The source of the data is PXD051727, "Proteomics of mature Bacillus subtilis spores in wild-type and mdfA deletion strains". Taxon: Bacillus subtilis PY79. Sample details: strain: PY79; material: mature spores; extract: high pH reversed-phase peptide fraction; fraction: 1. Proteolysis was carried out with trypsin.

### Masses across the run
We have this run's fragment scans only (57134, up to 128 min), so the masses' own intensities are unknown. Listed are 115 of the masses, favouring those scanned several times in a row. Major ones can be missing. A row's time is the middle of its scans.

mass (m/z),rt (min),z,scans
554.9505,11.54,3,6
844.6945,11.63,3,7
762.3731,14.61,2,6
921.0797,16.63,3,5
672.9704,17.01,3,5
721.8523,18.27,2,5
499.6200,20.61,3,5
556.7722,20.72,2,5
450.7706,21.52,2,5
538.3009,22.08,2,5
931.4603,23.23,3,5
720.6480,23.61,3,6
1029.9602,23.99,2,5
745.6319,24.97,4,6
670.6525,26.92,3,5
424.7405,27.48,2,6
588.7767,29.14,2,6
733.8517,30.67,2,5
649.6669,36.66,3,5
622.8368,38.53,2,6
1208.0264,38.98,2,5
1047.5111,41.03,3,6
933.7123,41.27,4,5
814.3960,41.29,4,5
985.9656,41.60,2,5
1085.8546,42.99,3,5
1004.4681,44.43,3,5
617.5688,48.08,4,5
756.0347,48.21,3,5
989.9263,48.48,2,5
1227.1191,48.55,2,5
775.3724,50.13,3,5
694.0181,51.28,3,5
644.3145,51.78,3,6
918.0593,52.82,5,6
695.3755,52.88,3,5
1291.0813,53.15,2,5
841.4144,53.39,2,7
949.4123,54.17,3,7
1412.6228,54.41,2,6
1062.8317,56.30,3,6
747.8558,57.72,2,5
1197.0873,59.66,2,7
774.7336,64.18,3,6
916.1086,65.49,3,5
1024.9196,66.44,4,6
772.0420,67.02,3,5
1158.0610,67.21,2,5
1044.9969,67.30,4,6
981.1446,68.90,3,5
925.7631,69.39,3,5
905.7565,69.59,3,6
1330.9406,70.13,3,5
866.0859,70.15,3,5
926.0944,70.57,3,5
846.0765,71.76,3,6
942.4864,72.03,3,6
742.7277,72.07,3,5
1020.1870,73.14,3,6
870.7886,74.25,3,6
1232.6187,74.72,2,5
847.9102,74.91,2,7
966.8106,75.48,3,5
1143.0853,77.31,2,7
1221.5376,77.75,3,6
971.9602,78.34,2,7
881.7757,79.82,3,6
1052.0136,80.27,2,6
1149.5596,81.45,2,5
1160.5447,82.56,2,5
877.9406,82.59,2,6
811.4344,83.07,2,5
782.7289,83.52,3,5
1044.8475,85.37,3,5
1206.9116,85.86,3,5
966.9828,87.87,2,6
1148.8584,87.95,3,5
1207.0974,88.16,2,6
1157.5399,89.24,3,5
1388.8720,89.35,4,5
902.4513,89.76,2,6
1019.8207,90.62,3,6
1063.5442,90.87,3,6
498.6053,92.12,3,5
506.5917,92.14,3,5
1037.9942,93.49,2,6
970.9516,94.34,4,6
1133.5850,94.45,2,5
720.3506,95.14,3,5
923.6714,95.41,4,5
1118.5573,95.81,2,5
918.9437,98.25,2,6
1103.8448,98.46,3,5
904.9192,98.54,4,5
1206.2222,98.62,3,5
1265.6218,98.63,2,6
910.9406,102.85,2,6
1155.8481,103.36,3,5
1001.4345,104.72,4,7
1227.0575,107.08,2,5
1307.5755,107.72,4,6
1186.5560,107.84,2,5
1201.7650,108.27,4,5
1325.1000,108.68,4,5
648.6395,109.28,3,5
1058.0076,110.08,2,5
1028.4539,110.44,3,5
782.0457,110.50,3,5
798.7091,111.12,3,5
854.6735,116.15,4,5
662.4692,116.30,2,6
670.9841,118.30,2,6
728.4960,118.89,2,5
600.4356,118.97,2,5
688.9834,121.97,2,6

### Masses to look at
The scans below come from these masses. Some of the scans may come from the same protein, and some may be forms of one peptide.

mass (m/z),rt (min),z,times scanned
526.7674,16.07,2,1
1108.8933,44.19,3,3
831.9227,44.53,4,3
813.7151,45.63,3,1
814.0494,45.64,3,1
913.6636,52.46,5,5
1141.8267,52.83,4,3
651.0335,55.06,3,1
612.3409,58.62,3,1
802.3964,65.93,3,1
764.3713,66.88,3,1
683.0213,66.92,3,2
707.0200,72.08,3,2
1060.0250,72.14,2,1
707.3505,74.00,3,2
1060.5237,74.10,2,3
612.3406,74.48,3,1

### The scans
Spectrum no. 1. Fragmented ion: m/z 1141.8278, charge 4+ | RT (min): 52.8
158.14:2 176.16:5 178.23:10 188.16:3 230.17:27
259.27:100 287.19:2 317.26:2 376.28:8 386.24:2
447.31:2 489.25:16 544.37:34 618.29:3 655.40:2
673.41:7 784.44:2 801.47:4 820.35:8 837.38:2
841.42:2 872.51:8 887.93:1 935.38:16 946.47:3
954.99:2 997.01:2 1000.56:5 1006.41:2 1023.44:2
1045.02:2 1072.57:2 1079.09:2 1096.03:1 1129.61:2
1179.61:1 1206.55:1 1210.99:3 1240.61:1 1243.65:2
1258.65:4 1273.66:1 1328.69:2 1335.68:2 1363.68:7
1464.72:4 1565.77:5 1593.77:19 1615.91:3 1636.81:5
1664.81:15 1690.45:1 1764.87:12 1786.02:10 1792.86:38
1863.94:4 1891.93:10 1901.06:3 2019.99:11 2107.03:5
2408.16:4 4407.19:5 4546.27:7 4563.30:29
Peptide: [TMT6plex]-GSDESDDAK[TMT6plex]TEAQVQSTAEAGQDVAK[TMT6plex]EEQAQEPAK[TMT6plex] 99%
Identified fragments: 376.28 y1; 447.31 y2; 544.37 y3; 673.41 y4; 801.47 y5; 872.51 y6; 1000.56 y7; 1129.61 y8; 1258.65 y9; 1615.91 y10; 1786.02 y12; 1079.09 y16++; 287.19 b1; 489.25 b3; 618.29 b4; 820.35 b6; 935.38 b7; 1006.41 b8; 1363.68 b9; 1464.72 b10; 1593.77 b11; 1664.81 b12; 1792.86 b13; 1891.93 b14; 946.47 b14++; 2019.99 b15; 2107.03 b16; 2408.16 b19; 655.40 y4-H2O; 784.44 y5-NH3; 1328.69 y21-NH3++; 887.93 b13-H2O++; 1045.02 b16-H2O++; 1096.03 b17-NH3++; 1335.68 a9; 1565.77 a11; 1636.81 a12; 1764.87 a13; 1863.94 a14; 230.17 cleaved tag

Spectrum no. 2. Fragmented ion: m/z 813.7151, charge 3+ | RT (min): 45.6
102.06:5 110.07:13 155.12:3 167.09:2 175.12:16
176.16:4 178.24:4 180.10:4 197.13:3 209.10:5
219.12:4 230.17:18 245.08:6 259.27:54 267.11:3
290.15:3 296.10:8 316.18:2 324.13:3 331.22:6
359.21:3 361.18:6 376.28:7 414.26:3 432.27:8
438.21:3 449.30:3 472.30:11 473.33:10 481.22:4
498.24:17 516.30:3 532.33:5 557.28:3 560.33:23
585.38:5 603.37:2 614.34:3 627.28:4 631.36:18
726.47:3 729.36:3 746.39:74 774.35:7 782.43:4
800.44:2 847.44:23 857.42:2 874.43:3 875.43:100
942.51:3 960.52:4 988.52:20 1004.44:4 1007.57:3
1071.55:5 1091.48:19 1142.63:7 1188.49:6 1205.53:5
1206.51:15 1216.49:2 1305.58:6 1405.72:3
Peptide: [TMT6plex]-TTQADEIM[Oxidation]VNSETFEHADR 99%
Identified fragments: 175.12 y1; 290.15 y2; 361.18 y3; 498.24 y4; 627.28 y5; 774.35 y6; 1004.44 y8; 1091.48 y9; 1205.53 y10; 331.22 b1; 432.27 b2; 560.33 b3; 631.36 b4; 746.39 b5; 875.43 b6; 988.52 b7; 481.22 y4-NH3; 1188.49 y10-NH3; 414.26 b2-H2O; 614.34 b4-NH3; 729.36 b5-NH3; 857.42 b6-H2O; 1071.55 b8-CH4SO; 532.33 a3; 603.37 a4; 847.44 a6; 960.52 a7; 209.10 internal HA; 245.08 internal DE; 267.11 internal EH; 324.13 internal HAD; 102.06 Imm-E; 110.07 Imm-H; 230.17 cleaved tag

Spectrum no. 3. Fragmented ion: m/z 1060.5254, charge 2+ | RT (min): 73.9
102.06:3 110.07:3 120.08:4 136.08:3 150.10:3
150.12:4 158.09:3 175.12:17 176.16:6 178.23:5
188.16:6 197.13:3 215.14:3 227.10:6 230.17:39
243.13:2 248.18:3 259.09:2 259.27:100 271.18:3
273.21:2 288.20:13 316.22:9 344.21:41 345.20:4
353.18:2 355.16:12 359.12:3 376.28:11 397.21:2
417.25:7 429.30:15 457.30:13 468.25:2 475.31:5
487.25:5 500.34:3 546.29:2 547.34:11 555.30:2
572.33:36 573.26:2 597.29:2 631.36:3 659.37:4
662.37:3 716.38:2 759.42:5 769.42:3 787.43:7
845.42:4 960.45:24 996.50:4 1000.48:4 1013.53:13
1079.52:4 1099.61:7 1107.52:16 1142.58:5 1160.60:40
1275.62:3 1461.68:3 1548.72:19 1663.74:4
Peptide: [TMT6plex]-NIN[Deamidated]SGEDFPEQLEELR 99%
Identified fragments: 175.12 y1; 288.20 y2; 417.25 y3; 546.29 y4; 787.43 y6; 1013.53 y8; 1160.60 y9; 1275.62 y10; 1548.72 y13; 1663.74 y14; 344.21 b1; 457.30 b2; 572.33 b3; 716.38 b5; 845.42 b6; 960.45 b7; 1107.52 b8; 1461.68 b11; 158.09 y1-NH3; 271.18 y2-NH3; 769.42 y6-H2O; 996.50 y8-NH3; 1142.58 y9-H2O; 555.30 b3-NH3; 316.22 a1; 429.30 a2; 1079.52 a8; 215.14 internal LE-CO; 227.10 internal PE; 243.13 internal LE; 259.09 internal EE; 355.16 internal PEQ; 468.25 internal PEQL; 597.29 internal PEQLE; 102.06 Imm-E; 120.08 Imm-F; 230.17 cleaved tag

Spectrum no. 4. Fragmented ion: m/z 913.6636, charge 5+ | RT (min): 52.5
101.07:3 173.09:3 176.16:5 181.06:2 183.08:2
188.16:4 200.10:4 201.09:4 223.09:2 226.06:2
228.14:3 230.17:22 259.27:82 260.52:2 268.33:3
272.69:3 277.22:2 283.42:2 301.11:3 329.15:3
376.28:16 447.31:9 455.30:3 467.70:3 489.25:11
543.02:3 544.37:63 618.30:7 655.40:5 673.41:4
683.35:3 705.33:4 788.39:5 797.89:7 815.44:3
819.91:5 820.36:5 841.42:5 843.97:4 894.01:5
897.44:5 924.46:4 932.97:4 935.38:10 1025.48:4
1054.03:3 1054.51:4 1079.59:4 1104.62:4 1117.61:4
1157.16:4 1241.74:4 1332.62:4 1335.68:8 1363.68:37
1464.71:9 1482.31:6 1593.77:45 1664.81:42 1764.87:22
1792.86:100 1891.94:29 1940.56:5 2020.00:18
The same neutral mass as scan 1, at another charge and at about the same time. Recurring here: scan 1's b12, b13, b14, b15, y1, y2, y3 and y4.
Peptide: [TMT6plex]-GSDESDDAK[TMT6plex]TEAQVQSTAEAGQDVAK[TMT6plex]EEQAQEPAK[TMT6plex] 99%
Identified fragments: 376.28 y1; 447.31 y2; 544.37 y3; 272.69 y3++; 673.41 y4; 843.97 y11++; 489.25 b3; 618.30 b4; 705.33 b5; 820.36 b6; 935.38 b7; 1363.68 b9; 1464.71 b10; 1593.77 b11; 1664.81 b12; 1792.86 b13; 1891.94 b14; 2020.00 b15; 1054.03 b16++; 1332.62 b22++; 655.40 y4-H2O; 788.39 b11-H2O++; 1335.68 a9; 1764.87 a13; 173.09 internal TA; 183.08 internal EA-H2O; 200.10 internal AQ; 201.09 internal EA; 228.14 internal QV; 301.11 internal GQD; 329.15 internal EAQ; 101.07 Imm-Q; 230.17 cleaved tag

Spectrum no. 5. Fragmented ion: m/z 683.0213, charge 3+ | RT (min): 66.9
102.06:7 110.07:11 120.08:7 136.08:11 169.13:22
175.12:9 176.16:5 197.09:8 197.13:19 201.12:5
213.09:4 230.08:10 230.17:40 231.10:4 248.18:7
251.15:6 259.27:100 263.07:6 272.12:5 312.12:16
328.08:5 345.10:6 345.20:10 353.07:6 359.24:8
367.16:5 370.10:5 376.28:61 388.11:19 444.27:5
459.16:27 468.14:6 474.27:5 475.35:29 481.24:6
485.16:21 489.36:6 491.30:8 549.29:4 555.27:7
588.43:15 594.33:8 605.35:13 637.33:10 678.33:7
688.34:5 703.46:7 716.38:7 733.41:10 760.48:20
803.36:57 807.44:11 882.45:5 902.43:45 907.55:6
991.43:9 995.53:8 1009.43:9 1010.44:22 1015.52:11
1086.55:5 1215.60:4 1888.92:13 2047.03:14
Peptide: [TMT6plex]-VDEDDVLAEVQNDK[TMT6plex] 99%
Identified fragments: 376.28 y1; 491.30 y2; 605.35 y3; 733.41 y4; 444.27 b2; 688.34 b4; 803.36 b5; 902.43 b6; 1015.52 b7; 1086.55 b8; 1215.60 b9; 716.38 y4-NH3; 102.06 Imm-E; 230.17 cleaved tag

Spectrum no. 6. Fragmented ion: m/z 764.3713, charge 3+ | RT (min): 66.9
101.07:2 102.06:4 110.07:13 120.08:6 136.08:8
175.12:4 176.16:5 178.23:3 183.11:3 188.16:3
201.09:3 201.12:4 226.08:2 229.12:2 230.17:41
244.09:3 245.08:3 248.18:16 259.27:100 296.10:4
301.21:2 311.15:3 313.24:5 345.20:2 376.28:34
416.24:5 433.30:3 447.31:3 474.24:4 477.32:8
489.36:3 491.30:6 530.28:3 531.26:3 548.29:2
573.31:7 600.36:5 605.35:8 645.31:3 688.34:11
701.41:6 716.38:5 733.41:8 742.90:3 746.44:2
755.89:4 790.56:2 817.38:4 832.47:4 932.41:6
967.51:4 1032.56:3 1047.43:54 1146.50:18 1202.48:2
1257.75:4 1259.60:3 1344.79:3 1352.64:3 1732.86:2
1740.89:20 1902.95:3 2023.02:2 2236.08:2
Against scan 5, the neutral mass is about 244.05 Da heavier. Recurring here: that scan's y1, y2, y3 and y4. Shifted by that mass: scan 5's b4 to 932.41 (b6 here), b5 to 1047.43 (b7 here), b6 to 1146.50 (b8 here), b7 to 1259.60 (b9 here).
Peptide: [TMT6plex]-DEVDEDDVLAEVQNDK[TMT6plex] 90%
Identified fragments: 376.28 y1; 491.30 y2; 605.35 y3; 733.41 y4; 832.47 y5; 1032.56 y7; 345.20 b1; 474.24 b2; 573.31 b3; 688.34 b4; 817.38 b5; 932.41 b6; 1047.43 b7; 1146.50 b8; 1259.60 b9; 716.38 y4-NH3; 101.07 Imm-Q; 102.06 Imm-E; 230.17 cleaved tag

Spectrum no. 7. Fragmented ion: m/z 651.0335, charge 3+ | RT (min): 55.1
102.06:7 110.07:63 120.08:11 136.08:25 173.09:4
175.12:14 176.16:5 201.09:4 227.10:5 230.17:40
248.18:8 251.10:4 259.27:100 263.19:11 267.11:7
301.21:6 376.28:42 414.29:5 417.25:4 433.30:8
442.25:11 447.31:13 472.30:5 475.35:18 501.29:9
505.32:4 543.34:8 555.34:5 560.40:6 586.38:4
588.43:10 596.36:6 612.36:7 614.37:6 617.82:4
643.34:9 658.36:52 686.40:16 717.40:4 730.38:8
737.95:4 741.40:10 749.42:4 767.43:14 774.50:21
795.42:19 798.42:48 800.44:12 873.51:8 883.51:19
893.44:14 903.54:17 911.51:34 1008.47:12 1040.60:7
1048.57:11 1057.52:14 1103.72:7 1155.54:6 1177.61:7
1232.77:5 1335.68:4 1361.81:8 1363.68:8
Peptide: [TMT6plex]-PDIGEGIHEGEIVK[TMT6plex] 99%
Identified fragments: 376.28 y1; 475.35 y2; 588.43 y3; 774.50 y5; 903.54 y6; 1040.60 y7; 442.25 b2; 555.34 b3; 612.36 b4; 741.40 b5; 798.42 b6; 911.51 b7; 1048.57 b8; 1177.61 b9; 617.82 b10++; 1363.68 b11; 883.51 a7; 1335.68 a11; 102.06 Imm-E; 110.07 Imm-H; 230.17 cleaved tag

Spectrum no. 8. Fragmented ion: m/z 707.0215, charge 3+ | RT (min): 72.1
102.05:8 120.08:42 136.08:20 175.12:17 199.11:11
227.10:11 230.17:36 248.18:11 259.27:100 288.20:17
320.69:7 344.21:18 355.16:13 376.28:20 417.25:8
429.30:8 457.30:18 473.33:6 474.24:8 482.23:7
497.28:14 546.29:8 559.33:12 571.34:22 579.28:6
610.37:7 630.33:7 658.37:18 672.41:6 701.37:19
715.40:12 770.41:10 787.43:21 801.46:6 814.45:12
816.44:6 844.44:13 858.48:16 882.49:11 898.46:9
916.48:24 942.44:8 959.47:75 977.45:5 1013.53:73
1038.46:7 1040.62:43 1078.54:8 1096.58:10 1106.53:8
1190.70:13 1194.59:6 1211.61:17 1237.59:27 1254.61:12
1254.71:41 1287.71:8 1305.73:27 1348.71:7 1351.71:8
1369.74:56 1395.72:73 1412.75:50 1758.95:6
Relative to scan 3, the neutral mass is about 0.99 Da lighter. The peaks in common include that scan's b1, b2, y1, y2, y3, y4, y6 and y8. Shifted by that mass: scan 3's b3 to 571.34, b5 to 715.40, b6 to 844.44, b7 to 959.47, b8 to 1106.53.
Peptide: [TMT6plex]-NINSGEDFPEQLEELR 99%
Identified fragments: 175.12 y1; 288.20 y2; 417.25 y3; 546.29 y4; 787.43 y6; 916.48 y7; 1013.53 y8; 344.21 b1; 457.30 b2; 571.34 b3; 658.37 b4; 715.40 b5; 844.44 b6; 959.47 b7; 1106.53 b8; 770.41 y6-NH3; 898.46 y7-H2O; 942.44 b7-NH3; 429.30 a2; 816.44 a6; 1078.54 a8; 355.16 internal PEQ; 102.05 Imm-E; 120.08 Imm-F; 230.17 cleaved tag

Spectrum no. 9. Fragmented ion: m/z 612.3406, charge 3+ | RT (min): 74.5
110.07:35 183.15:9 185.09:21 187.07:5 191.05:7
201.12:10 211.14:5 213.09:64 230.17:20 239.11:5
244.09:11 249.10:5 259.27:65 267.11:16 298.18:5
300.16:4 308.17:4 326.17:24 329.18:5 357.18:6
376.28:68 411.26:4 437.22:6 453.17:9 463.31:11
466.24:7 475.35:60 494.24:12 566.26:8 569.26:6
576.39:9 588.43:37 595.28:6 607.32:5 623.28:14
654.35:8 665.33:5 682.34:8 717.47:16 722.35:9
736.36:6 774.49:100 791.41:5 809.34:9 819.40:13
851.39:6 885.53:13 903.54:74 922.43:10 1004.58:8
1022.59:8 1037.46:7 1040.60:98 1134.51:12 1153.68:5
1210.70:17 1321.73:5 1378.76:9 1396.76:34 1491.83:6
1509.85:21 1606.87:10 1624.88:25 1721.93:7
Compared with scan 7, this peptide measures about 116.08 Da lighter. Recurring here: that scan's y1, y2, y3, y5, y6 and y7. Moved by the same mass: scan 7's b2 to 326.17 (b3 here), b6 to 682.34 (b7 here).
Peptide: LPDIGEGIHEGEIVK[TMT6plex] 99%
Identified fragments: 376.28 y1; 475.35 y2; 588.43 y3; 717.47 y4; 774.49 y5; 903.54 y6; 1040.60 y7; 1153.68 y8; 1210.70 y9; 1396.76 y11; 1509.85 y12; 1624.88 y13; 1721.93 y14; 211.14 b2; 326.17 b3; 682.34 b7; 885.53 y6-H2O; 1022.59 y7-H2O; 1321.73 y10-H2O; 1378.76 y11-H2O; 1491.83 y12-H2O; 1606.87 y13-H2O; 183.15 a2; 298.18 a3; 654.35 a7; 185.09 internal PD-CO; 187.07 internal GE; 213.09 internal PD; 239.11 internal HE-CO; 244.09 internal GEG; 249.10 internal HE-H2O; 267.11 internal HE; 300.16 internal IGE; 308.17 internal GIH; 357.18 internal IGEG; 437.22 internal EGIH; 453.17 internal HEGE; 569.26 internal PDIGEG; 110.07 Imm-H; 230.17 cleaved tag

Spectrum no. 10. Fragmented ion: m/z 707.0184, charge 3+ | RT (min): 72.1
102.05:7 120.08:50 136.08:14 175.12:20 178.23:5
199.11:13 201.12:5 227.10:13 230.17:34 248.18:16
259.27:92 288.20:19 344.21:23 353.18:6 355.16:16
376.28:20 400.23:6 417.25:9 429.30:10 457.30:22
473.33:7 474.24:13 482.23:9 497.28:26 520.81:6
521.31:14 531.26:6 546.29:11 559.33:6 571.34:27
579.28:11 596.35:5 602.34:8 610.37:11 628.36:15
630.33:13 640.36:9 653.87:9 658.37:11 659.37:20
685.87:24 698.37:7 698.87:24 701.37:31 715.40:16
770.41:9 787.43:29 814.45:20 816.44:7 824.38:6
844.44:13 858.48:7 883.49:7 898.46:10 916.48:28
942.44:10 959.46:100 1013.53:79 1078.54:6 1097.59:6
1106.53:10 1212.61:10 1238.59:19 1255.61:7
Same precursor as scan 8 and at about the same time. Shared peaks include scan 8's b8, y1, y2, y3, y4, y6, y7 and y8.
Peptide: [TMT6plex]-NINSGEDFPEQLEELR 99%
Identified fragments: 175.12 y1; 288.20 y2; 417.25 y3; 546.29 y4; 659.37 y5; 787.43 y6; 916.48 y7; 1013.53 y8; 344.21 b1; 457.30 b2; 571.34 b3; 658.37 b4; 715.40 b5; 844.44 b6; 959.46 b7; 1106.53 b8; 770.41 y6-NH3; 898.46 y7-H2O; 640.36 b4-H2O; 698.37 b5-NH3; 942.44 b7-NH3; 429.30 a2; 816.44 a6; 1078.54 a8; 199.11 internal PE-CO; 227.10 internal PE; 355.16 internal PEQ; 102.05 Imm-E; 120.08 Imm-F; 230.17 cleaved tag

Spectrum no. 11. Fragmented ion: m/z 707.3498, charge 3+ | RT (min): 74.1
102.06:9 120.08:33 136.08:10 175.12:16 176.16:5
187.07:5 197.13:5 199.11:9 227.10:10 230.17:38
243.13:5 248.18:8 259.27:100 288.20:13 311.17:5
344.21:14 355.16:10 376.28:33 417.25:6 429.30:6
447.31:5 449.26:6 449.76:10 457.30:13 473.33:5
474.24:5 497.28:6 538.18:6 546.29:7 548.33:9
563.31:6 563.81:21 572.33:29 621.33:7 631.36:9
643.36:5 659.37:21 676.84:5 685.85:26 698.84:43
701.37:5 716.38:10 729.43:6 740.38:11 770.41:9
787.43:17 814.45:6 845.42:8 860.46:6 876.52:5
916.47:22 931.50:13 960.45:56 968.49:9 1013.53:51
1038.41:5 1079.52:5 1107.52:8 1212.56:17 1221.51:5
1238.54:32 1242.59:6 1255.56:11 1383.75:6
The same neutral mass as scan 3, at another charge and at about the same time. The peaks in common include that scan's b7, b8, y1, y2, y3, y4, y6 and y8.
Peptide: [TMT6plex]-NIN[Deamidated]SGEDFPEQLEELR 99%
Identified fragments: 175.12 y1; 288.20 y2; 417.25 y3; 546.29 y4; 787.43 y6; 916.47 y7; 1013.53 y8; 344.21 b1; 457.30 b2; 572.33 b3; 716.38 b5; 845.42 b6; 960.45 b7; 1107.52 b8; 770.41 y6-NH3; 429.30 a2; 1079.52 a8; 355.16 internal PEQ; 102.06 Imm-E; 120.08 Imm-F; 230.17 cleaved tag

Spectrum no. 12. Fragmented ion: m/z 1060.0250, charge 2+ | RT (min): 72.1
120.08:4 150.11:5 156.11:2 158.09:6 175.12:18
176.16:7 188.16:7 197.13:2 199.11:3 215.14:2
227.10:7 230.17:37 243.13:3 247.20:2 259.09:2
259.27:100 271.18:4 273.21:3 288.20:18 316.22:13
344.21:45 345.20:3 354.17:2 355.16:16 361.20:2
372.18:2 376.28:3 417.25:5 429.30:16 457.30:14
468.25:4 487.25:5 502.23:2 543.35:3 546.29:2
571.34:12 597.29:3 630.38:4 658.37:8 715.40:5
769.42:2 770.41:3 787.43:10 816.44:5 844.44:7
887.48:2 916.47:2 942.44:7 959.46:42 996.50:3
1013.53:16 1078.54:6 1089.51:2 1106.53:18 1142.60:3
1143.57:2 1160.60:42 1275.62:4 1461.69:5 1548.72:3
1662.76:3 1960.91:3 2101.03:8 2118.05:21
Same neutral mass as scan 10, in a different charge state and at about the same time. Recurring here: scan 10's b8, y1, y2, y3, y4, y6, y7 and y8.
Peptide: [TMT6plex]-NINSGEDFPEQLEELR 99%
Identified fragments: 175.12 y1; 288.20 y2; 417.25 y3; 546.29 y4; 787.43 y6; 916.47 y7; 1013.53 y8; 1160.60 y9; 1275.62 y10; 1461.69 y12; 1548.72 y13; 1662.76 y14; 344.21 b1; 457.30 b2; 571.34 b3; 658.37 b4; 715.40 b5; 844.44 b6; 959.46 b7; 1106.53 b8; 158.09 y1-NH3; 271.18 y2-NH3; 769.42 y6-H2O; 770.41 y6-NH3; 996.50 y8-NH3; 1143.57 y9-NH3; 942.44 b7-NH3; 1089.51 b8-NH3; 316.22 a1; 429.30 a2; 543.35 a3; 630.38 a4; 816.44 a6; 1078.54 a8; 199.11 internal PE-CO; 215.14 internal LE-CO; 227.10 internal PE; 243.13 internal LE; 259.09 internal EE; 354.17 internal LEE-H2O; 355.16 internal PEQ; 372.18 internal LEE; 468.25 internal PEQL; 502.23 internal FPEQ; 597.29 internal PEQLE; 120.08 Imm-F; 230.17 cleaved tag

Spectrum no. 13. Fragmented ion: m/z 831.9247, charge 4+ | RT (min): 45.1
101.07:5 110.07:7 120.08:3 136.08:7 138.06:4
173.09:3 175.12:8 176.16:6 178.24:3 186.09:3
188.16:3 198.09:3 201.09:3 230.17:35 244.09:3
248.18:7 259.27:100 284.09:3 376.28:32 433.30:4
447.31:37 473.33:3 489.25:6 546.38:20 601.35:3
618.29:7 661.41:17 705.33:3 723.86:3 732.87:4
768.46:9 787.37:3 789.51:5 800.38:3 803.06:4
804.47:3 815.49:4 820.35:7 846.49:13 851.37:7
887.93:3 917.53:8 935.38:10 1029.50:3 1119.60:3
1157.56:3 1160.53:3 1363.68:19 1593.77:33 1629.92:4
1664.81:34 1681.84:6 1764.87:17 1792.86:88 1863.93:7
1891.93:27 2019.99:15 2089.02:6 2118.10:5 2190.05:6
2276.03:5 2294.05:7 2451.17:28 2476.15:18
Compared with scan 4, this peptide measures about 1239.61 Da lighter. The peaks in common include scan 4's b9, b11, b12, b13, b14, b15, y1 and y2.
Peptide: [TMT6plex]-GSDESDDAK[TMT6plex]TEAQVQSTAEAGQDVAK[TMT6plex] 99%
Identified fragments: 376.28 y1; 447.31 y2; 546.38 y3; 661.41 y4; 846.49 y6; 917.53 y7; 489.25 b3; 618.29 b4; 705.33 b5; 820.35 b6; 935.38 b7; 1363.68 b9; 732.87 b10++; 1593.77 b11; 1664.81 b12; 1792.86 b13; 1891.93 b14; 2019.99 b15; 723.86 b10-H2O++; 887.93 b13-H2O++; 2089.02 b16-H2O; 2190.05 b17-H2O; 1764.87 a13; 1863.93 a14; 173.09 internal TA; 186.09 internal GQ; 201.09 internal EA; 244.09 internal QD; 101.07 Imm-Q; 230.17 cleaved tag

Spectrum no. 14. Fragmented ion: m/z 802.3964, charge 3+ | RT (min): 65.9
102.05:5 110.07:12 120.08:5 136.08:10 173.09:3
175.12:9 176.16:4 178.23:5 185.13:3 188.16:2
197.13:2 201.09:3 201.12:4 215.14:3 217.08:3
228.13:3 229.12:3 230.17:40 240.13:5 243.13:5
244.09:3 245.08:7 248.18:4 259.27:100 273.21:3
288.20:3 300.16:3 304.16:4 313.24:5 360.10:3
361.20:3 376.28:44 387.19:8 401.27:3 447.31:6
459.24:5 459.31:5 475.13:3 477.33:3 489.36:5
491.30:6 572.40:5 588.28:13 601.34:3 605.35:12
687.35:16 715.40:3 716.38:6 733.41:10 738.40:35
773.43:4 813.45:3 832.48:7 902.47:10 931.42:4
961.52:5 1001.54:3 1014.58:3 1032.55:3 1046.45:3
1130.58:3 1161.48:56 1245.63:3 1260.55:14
Compared with scan 6, the neutral mass is about 114.08 Da heavier. The peaks in common include scan 6's y1, y2, y3, y4, y5 and y7.
Peptide: [TMT6plex]-NDEVDEDDVLAEVQNDK[TMT6plex] 99%
Identified fragments: 376.28 y1; 491.30 y2; 605.35 y3; 733.41 y4; 832.48 y5; 961.52 y6; 1032.55 y7; 459.24 b2; 588.28 b3; 687.35 b4; 931.42 b6; 1046.45 b7; 1161.48 b8; 1260.55 b9; 715.40 y4-H2O; 716.38 y4-NH3; 300.16 internal AEV; 360.10 internal DED; 475.13 internal DEDD; 102.05 Imm-E; 230.17 cleaved tag

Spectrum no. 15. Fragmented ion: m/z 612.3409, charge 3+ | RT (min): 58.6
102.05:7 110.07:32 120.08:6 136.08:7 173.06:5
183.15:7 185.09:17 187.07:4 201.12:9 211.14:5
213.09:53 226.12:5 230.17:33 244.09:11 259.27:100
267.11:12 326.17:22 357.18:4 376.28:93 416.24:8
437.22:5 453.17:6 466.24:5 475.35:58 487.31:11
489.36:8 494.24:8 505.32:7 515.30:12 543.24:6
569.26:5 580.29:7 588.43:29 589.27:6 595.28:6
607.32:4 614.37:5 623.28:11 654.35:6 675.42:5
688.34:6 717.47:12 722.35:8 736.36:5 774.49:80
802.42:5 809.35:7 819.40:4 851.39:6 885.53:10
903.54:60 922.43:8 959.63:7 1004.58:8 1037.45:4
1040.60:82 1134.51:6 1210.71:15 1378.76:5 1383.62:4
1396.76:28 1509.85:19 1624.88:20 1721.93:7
The same precursor as scan 9, but 16 min earlier. Recurring here: scan 9's y5, y6, y7, y9, y11, y12, y13 and y14.
Peptide: LPDIGEGIHEGEIVK[TMT6plex] 99%
Identified fragments: 376.28 y1; 475.35 y2; 588.43 y3; 717.47 y4; 774.49 y5; 903.54 y6; 1040.60 y7; 1210.71 y9; 1396.76 y11; 1509.85 y12; 1624.88 y13; 1721.93 y14; 211.14 b2; 326.17 b3; 885.53 y6-H2O; 1378.76 y11-H2O; 183.15 a2; 185.09 internal PD-CO; 187.07 internal GE; 213.09 internal PD; 244.09 internal GEG; 267.11 internal HE; 357.18 internal IGEG; 437.22 internal EGIH; 453.17 internal HEGE; 569.26 internal PDIGEG; 102.05 Imm-E; 110.07 Imm-H; 230.17 cleaved tag

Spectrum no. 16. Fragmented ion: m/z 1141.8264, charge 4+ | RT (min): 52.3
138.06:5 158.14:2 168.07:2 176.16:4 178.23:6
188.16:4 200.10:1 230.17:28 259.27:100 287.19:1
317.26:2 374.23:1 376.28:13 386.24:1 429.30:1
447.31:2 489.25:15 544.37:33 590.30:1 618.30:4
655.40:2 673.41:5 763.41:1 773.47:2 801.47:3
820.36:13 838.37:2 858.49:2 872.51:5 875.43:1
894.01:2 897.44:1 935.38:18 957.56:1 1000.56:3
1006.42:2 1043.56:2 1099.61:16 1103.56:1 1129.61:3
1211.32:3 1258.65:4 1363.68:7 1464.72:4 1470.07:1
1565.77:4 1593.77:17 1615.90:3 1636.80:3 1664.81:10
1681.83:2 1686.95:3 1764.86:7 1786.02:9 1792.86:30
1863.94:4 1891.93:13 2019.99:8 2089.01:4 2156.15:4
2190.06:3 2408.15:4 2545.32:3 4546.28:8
The same neutral mass as scan 4, in a different charge state and at about the same time. Recurring here: that scan's b12, b13, b14, b15, y1, y2, y3 and y4.
Peptide: [TMT6plex]-GSDESDDAK[TMT6plex]TEAQVQSTAEAGQDVAK[TMT6plex]EEQAQEPAK[TMT6plex] 99%
Identified fragments: 376.28 y1; 447.31 y2; 544.37 y3; 673.41 y4; 801.47 y5; 872.51 y6; 1000.56 y7; 1129.61 y8; 1258.65 y9; 1615.90 y10; 1686.95 y11; 1786.02 y12; 1043.56 y15++; 2545.32 y20; 287.19 b1; 374.23 b2; 489.25 b3; 618.30 b4; 820.36 b6; 935.38 b7; 1006.42 b8; 1363.68 b9; 1464.72 b10; 1593.77 b11; 1664.81 b12; 1792.86 b13; 1891.93 b14; 2019.99 b15; 2408.15 b19; 429.30 y2-H2O; 655.40 y4-H2O; 2089.01 b16-H2O; 2190.06 b17-H2O; 590.30 a4; 1565.77 a11; 1636.80 a12; 1764.86 a13; 1863.94 a14; 200.10 internal AQ; 230.17 cleaved tag

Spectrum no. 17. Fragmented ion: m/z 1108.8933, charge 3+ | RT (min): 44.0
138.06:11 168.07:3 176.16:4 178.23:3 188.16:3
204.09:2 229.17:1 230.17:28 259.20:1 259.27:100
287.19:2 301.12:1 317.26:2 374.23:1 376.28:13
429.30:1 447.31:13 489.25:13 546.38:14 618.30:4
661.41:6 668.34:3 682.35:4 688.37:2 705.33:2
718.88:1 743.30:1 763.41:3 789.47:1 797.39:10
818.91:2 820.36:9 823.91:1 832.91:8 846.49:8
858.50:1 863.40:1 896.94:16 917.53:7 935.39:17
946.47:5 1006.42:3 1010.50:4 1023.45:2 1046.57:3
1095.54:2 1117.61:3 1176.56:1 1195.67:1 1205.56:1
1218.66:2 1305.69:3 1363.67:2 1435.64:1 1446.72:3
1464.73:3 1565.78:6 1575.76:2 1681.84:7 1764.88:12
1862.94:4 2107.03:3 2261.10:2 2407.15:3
Same neutral mass as scan 13, at another charge. The peaks in common include scan 13's b7, b9, y1, y2, y3, y4, y6 and y7.
Peptide: [TMT6plex]-GSDESDDAK[TMT6plex]TEAQVQSTAEAGQDVAK[TMT6plex] 99%
Identified fragments: 376.28 y1; 447.31 y2; 546.38 y3; 661.41 y4; 789.47 y5; 846.49 y6; 917.53 y7; 1046.57 y8; 1117.61 y9; 1218.66 y10; 1305.69 y11; 1195.67 y19++; 287.19 b1; 374.23 b2; 489.25 b3; 618.30 b4; 705.33 b5; 820.36 b6; 935.39 b7; 1006.42 b8; 1363.67 b9; 682.35 b9++; 1464.73 b10; 797.39 b11++; 832.91 b12++; 896.94 b13++; 946.47 b14++; 1010.50 b15++; 2107.03 b16; 429.30 y2-H2O; 1446.72 b10-H2O; 1575.76 b11-H2O; 823.91 b12-H2O++; 1095.54 b17-H2O++; 2261.10 b18-H2O; 259.20 a1; 301.12 internal GQD; 230.17 cleaved tag

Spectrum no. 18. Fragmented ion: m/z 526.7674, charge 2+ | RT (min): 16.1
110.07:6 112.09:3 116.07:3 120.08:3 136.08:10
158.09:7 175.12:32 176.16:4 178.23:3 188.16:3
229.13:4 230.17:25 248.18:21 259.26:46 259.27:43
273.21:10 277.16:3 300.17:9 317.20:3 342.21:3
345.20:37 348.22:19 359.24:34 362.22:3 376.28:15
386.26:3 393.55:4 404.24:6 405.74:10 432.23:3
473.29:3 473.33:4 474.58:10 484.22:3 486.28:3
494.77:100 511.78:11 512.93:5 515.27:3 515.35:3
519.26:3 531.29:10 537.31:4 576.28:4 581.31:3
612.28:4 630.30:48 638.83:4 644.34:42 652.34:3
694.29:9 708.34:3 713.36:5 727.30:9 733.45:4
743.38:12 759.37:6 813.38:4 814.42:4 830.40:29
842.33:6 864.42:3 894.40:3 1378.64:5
Peptide: [TMT6plex]-N[Deamidated]SM[Oxidation]DLAR 95%
Identified fragments: 175.12 y1; 359.24 y3; 708.34 y6; 345.20 b1; 432.23 b2; 694.29 b4; 158.09 y1-NH3; 229.13 y2-NH3; 342.21 y3-NH3; 644.34 y6-CH4SO; 515.27 b3-CH4SO; 630.30 b4-CH4SO; 743.38 b5-CH4SO; 814.42 b6-CH4SO; 317.20 a1; 404.24 a2; 494.77 precursor-CH4SO++; 112.09 Imm-R-NH3; 230.17 cleaved tag

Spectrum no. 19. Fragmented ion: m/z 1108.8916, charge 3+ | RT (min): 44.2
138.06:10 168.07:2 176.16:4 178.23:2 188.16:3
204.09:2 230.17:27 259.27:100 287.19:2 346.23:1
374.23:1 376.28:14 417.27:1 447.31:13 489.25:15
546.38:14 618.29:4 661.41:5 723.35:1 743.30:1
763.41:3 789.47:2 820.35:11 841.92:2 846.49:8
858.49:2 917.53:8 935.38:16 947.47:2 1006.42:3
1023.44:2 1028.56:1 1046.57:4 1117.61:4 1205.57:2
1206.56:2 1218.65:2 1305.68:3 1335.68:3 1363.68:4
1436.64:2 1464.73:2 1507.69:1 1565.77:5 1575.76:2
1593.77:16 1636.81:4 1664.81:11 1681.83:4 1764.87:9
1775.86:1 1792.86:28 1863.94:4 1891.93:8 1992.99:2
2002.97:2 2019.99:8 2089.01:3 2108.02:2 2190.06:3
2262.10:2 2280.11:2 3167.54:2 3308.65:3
The same precursor as scan 17 and at about the same time. The peaks in common include scan 17's y4, y5, y6, y7, y8, y9, y10 and y11.
Peptide: [TMT6plex]-GSDESDDAK[TMT6plex]TEAQVQSTAEAGQDVAK[TMT6plex] 99%
Identified fragments: 376.28 y1; 447.31 y2; 546.38 y3; 661.41 y4; 789.47 y5; 846.49 y6; 917.53 y7; 1046.57 y8; 1117.61 y9; 1218.65 y10; 1305.68 y11; 287.19 b1; 374.23 b2; 489.25 b3; 618.29 b4; 820.35 b6; 935.38 b7; 1006.42 b8; 1363.68 b9; 1464.73 b10; 1593.77 b11; 1664.81 b12; 1792.86 b13; 1891.93 b14; 2019.99 b15; 1028.56 y8-H2O; 1575.76 b11-H2O; 2002.97 b15-NH3; 2089.01 b16-H2O; 2190.06 b17-H2O; 2262.10 b18-NH3; 346.23 a2; 1335.68 a9; 1565.77 a11; 1636.81 a12; 1764.87 a13; 1863.94 a14; 230.17 cleaved tag

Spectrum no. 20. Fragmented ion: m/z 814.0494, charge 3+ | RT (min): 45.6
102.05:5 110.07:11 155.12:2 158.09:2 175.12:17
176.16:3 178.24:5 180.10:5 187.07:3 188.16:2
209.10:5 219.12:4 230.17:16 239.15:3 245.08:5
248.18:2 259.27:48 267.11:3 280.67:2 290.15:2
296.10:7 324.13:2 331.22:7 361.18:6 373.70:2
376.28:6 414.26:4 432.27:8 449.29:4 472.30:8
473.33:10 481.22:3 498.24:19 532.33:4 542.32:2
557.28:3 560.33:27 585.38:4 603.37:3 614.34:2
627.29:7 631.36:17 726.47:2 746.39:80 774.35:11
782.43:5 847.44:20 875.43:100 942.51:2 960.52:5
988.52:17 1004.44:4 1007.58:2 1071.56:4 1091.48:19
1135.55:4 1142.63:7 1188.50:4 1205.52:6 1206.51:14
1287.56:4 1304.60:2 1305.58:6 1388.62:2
Peptide: [TMT6plex]-TTQADEIM[Oxidation]VNSETFEHADR via the M+1 peak 99%
Identified fragments: 175.12 y1; 290.15 y2; 361.18 y3; 498.24 y4; 627.29 y5; 774.35 y6; 1004.44 y8; 1091.48 y9; 1205.52 y10; 1304.60 y11; 331.22 b1; 432.27 b2; 560.33 b3; 631.36 b4; 746.39 b5; 875.43 b6; 988.52 b7; 1135.55 b8; 158.09 y1-NH3; 481.22 y4-NH3; 1188.50 y10-NH3; 1287.56 y11-NH3; 414.26 b2-H2O; 542.32 b3-H2O; 614.34 b4-NH3; 532.33 a3; 603.37 a4; 847.44 a6; 960.52 a7; 187.07 internal AD; 209.10 internal HA; 245.08 internal DE; 267.11 internal EH; 324.13 internal HAD; 102.05 Imm-E; 110.07 Imm-H; 230.17 cleaved tag

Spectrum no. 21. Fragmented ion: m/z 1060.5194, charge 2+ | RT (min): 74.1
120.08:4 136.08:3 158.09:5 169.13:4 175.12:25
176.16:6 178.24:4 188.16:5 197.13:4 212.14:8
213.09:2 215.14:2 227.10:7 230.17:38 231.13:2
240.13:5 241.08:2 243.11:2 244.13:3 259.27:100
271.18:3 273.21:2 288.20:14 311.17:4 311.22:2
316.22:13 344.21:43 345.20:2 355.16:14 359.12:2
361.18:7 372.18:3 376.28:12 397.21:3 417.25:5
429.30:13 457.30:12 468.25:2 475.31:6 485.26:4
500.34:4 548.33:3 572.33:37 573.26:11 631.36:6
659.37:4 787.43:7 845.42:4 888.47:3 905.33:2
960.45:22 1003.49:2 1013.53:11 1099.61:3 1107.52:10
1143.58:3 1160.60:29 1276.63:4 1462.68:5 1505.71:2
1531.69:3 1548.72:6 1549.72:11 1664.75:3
The same neutral mass as scan 11, in a different charge state and at about the same time. Recurring here: that scan's b6, b7, b8, y1, y2, y3, y6 and y8.
Peptide: [TMT6plex]-NIN[Deamidated]SGEDFPEQLEELR 99%
Identified fragments: 175.12 y1; 288.20 y2; 417.25 y3; 787.43 y6; 1013.53 y8; 1160.60 y9; 1548.72 y13; 344.21 b1; 457.30 b2; 572.33 b3; 845.42 b6; 960.45 b7; 1107.52 b8; 158.09 y1-NH3; 271.18 y2-NH3; 1531.69 y13-NH3; 316.22 a1; 429.30 a2; 227.10 internal PE; 355.16 internal PEQ; 372.18 internal LEE; 468.25 internal PEQL; 485.26 internal LEEL; 120.08 Imm-F; 230.17 cleaved tag; 1549.72 y13 iso1

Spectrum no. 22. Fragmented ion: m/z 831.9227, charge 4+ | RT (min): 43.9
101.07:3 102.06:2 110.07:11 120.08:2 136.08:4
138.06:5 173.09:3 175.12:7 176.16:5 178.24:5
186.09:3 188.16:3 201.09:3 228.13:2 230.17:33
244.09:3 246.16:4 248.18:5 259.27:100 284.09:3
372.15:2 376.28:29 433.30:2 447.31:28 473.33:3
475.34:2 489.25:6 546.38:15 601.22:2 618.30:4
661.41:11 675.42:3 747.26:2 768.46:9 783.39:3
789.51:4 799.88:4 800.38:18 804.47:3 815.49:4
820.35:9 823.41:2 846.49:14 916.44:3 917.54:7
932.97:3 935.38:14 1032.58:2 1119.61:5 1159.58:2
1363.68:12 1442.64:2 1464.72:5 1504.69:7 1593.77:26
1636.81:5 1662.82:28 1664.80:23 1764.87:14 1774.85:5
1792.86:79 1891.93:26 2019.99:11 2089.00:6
The same neutral mass as scan 17, at another charge and at about the same time. The peaks in common include scan 17's b9, b10, y1, y2, y3, y4, y6 and y7.
Peptide: [TMT6plex]-GSDESDDAK[TMT6plex]TEAQVQSTAEAGQDVAK[TMT6plex] 99%
Identified fragments: 376.28 y1; 447.31 y2; 546.38 y3; 661.41 y4; 846.49 y6; 917.54 y7; 489.25 b3; 618.30 b4; 820.35 b6; 935.38 b7; 1363.68 b9; 1464.72 b10; 1593.77 b11; 1664.80 b12; 1792.86 b13; 1891.93 b14; 2019.99 b15; 1774.85 b13-H2O; 2089.00 b16-H2O; 1636.81 a12; 1764.87 a13; 173.09 internal TA; 186.09 internal GQ; 201.09 internal EA; 228.13 internal QV; 244.09 internal QD; 372.15 internal AGQD; 101.07 Imm-Q; 102.06 Imm-E; 230.17 cleaved tag

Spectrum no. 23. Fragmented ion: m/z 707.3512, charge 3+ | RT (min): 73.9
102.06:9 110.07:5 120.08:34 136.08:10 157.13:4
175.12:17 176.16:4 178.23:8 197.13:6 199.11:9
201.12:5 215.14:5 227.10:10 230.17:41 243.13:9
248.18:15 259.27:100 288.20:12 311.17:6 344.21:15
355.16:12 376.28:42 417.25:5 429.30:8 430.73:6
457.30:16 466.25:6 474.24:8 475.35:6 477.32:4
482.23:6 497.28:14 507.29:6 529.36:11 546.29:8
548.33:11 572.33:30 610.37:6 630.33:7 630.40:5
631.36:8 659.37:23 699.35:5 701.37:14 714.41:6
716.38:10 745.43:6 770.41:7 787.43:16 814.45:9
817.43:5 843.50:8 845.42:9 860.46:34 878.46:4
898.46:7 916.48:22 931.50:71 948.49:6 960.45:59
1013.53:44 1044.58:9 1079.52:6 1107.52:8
Same precursor as scan 11 and at about the same time. The peaks in common include scan 11's b8, y1, y2, y3, y4, y6, y7 and y8.
Peptide: [TMT6plex]-NIN[Deamidated]SGEDFPEQLEELR 99%
Identified fragments: 175.12 y1; 288.20 y2; 417.25 y3; 546.29 y4; 787.43 y6; 916.48 y7; 1013.53 y8; 344.21 b1; 457.30 b2; 572.33 b3; 716.38 b5; 845.42 b6; 960.45 b7; 1107.52 b8; 770.41 y6-NH3; 898.46 y7-H2O; 699.35 b5-NH3; 429.30 a2; 817.43 a6; 1079.52 a8; 355.16 internal PEQ; 102.06 Imm-E; 120.08 Imm-F; 230.17 cleaved tag

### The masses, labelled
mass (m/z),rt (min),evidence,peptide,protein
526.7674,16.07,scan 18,[TMT6plex]-N[Deamidated]SM[Oxidation]DLAR,yvbT
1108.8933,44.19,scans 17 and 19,[TMT6plex]-GSDESDDAK[TMT6plex]TEAQVQSTAEAGQDVAK[TMT6plex],pdhC
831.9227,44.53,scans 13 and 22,[TMT6plex]-GSDESDDAK[TMT6plex]TEAQVQSTAEAGQDVAK[TMT6plex],pdhC
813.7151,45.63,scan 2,[TMT6plex]-TTQADEIM[Oxidation]VNSETFEHADR,yvbT
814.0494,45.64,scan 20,[TMT6plex]-TTQADEIM[Oxidation]VNSETFEHADR via the M+1 peak,yvbT
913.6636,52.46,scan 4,[TMT6plex]-GSDESDDAK[TMT6plex]TEAQVQSTAEAGQDVAK[TMT6plex]EEQAQEPAK[TMT6plex],pdhC
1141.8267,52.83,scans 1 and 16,[TMT6plex]-GSDESDDAK[TMT6plex]TEAQVQSTAEAGQDVAK[TMT6plex]EEQAQEPAK[TMT6plex],pdhC
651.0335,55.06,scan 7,[TMT6plex]-PDIGEGIHEGEIVK[TMT6plex],pdhC
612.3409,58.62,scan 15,LPDIGEGIHEGEIVK[TMT6plex],pdhC
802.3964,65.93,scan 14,[TMT6plex]-NDEVDEDDVLAEVQNDK[TMT6plex],pdhC
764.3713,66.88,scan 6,[TMT6plex]-DEVDEDDVLAEVQNDK[TMT6plex],pdhC
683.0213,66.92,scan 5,[TMT6plex]-VDEDDVLAEVQNDK[TMT6plex],pdhC
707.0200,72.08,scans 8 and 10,[TMT6plex]-NINSGEDFPEQLEELR,yvbT
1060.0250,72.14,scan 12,[TMT6plex]-NINSGEDFPEQLEELR,yvbT
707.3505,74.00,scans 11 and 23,[TMT6plex]-NIN[Deamidated]SGEDFPEQLEELR,yvbT
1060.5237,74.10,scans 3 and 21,[TMT6plex]-NIN[Deamidated]SGEDFPEQLEELR,yvbT
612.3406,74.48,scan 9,LPDIGEGIHEGEIVK[TMT6plex],pdhC

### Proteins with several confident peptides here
- Scans 1, 4, 5, 6, 7, 9, 13, 14, 15, 16, 17, 19 and 22: 7 peptides of Dihydrolipoyllysine-residue acetyltransferase component of pyruvate dehydrogenase complex (pdhC, P21883). These scans cover residues 7-21, 27-43 and 88-122 of its 442 residues.
- Scans 2, 3, 8, 10, 11, 12, 18, 20, 21 and 23: 3 peptides of Uncharacterized protein YvbT (yvbT, O32254). These scans cover residues 31-37, 130-145 and 304-322 of its 336 residues.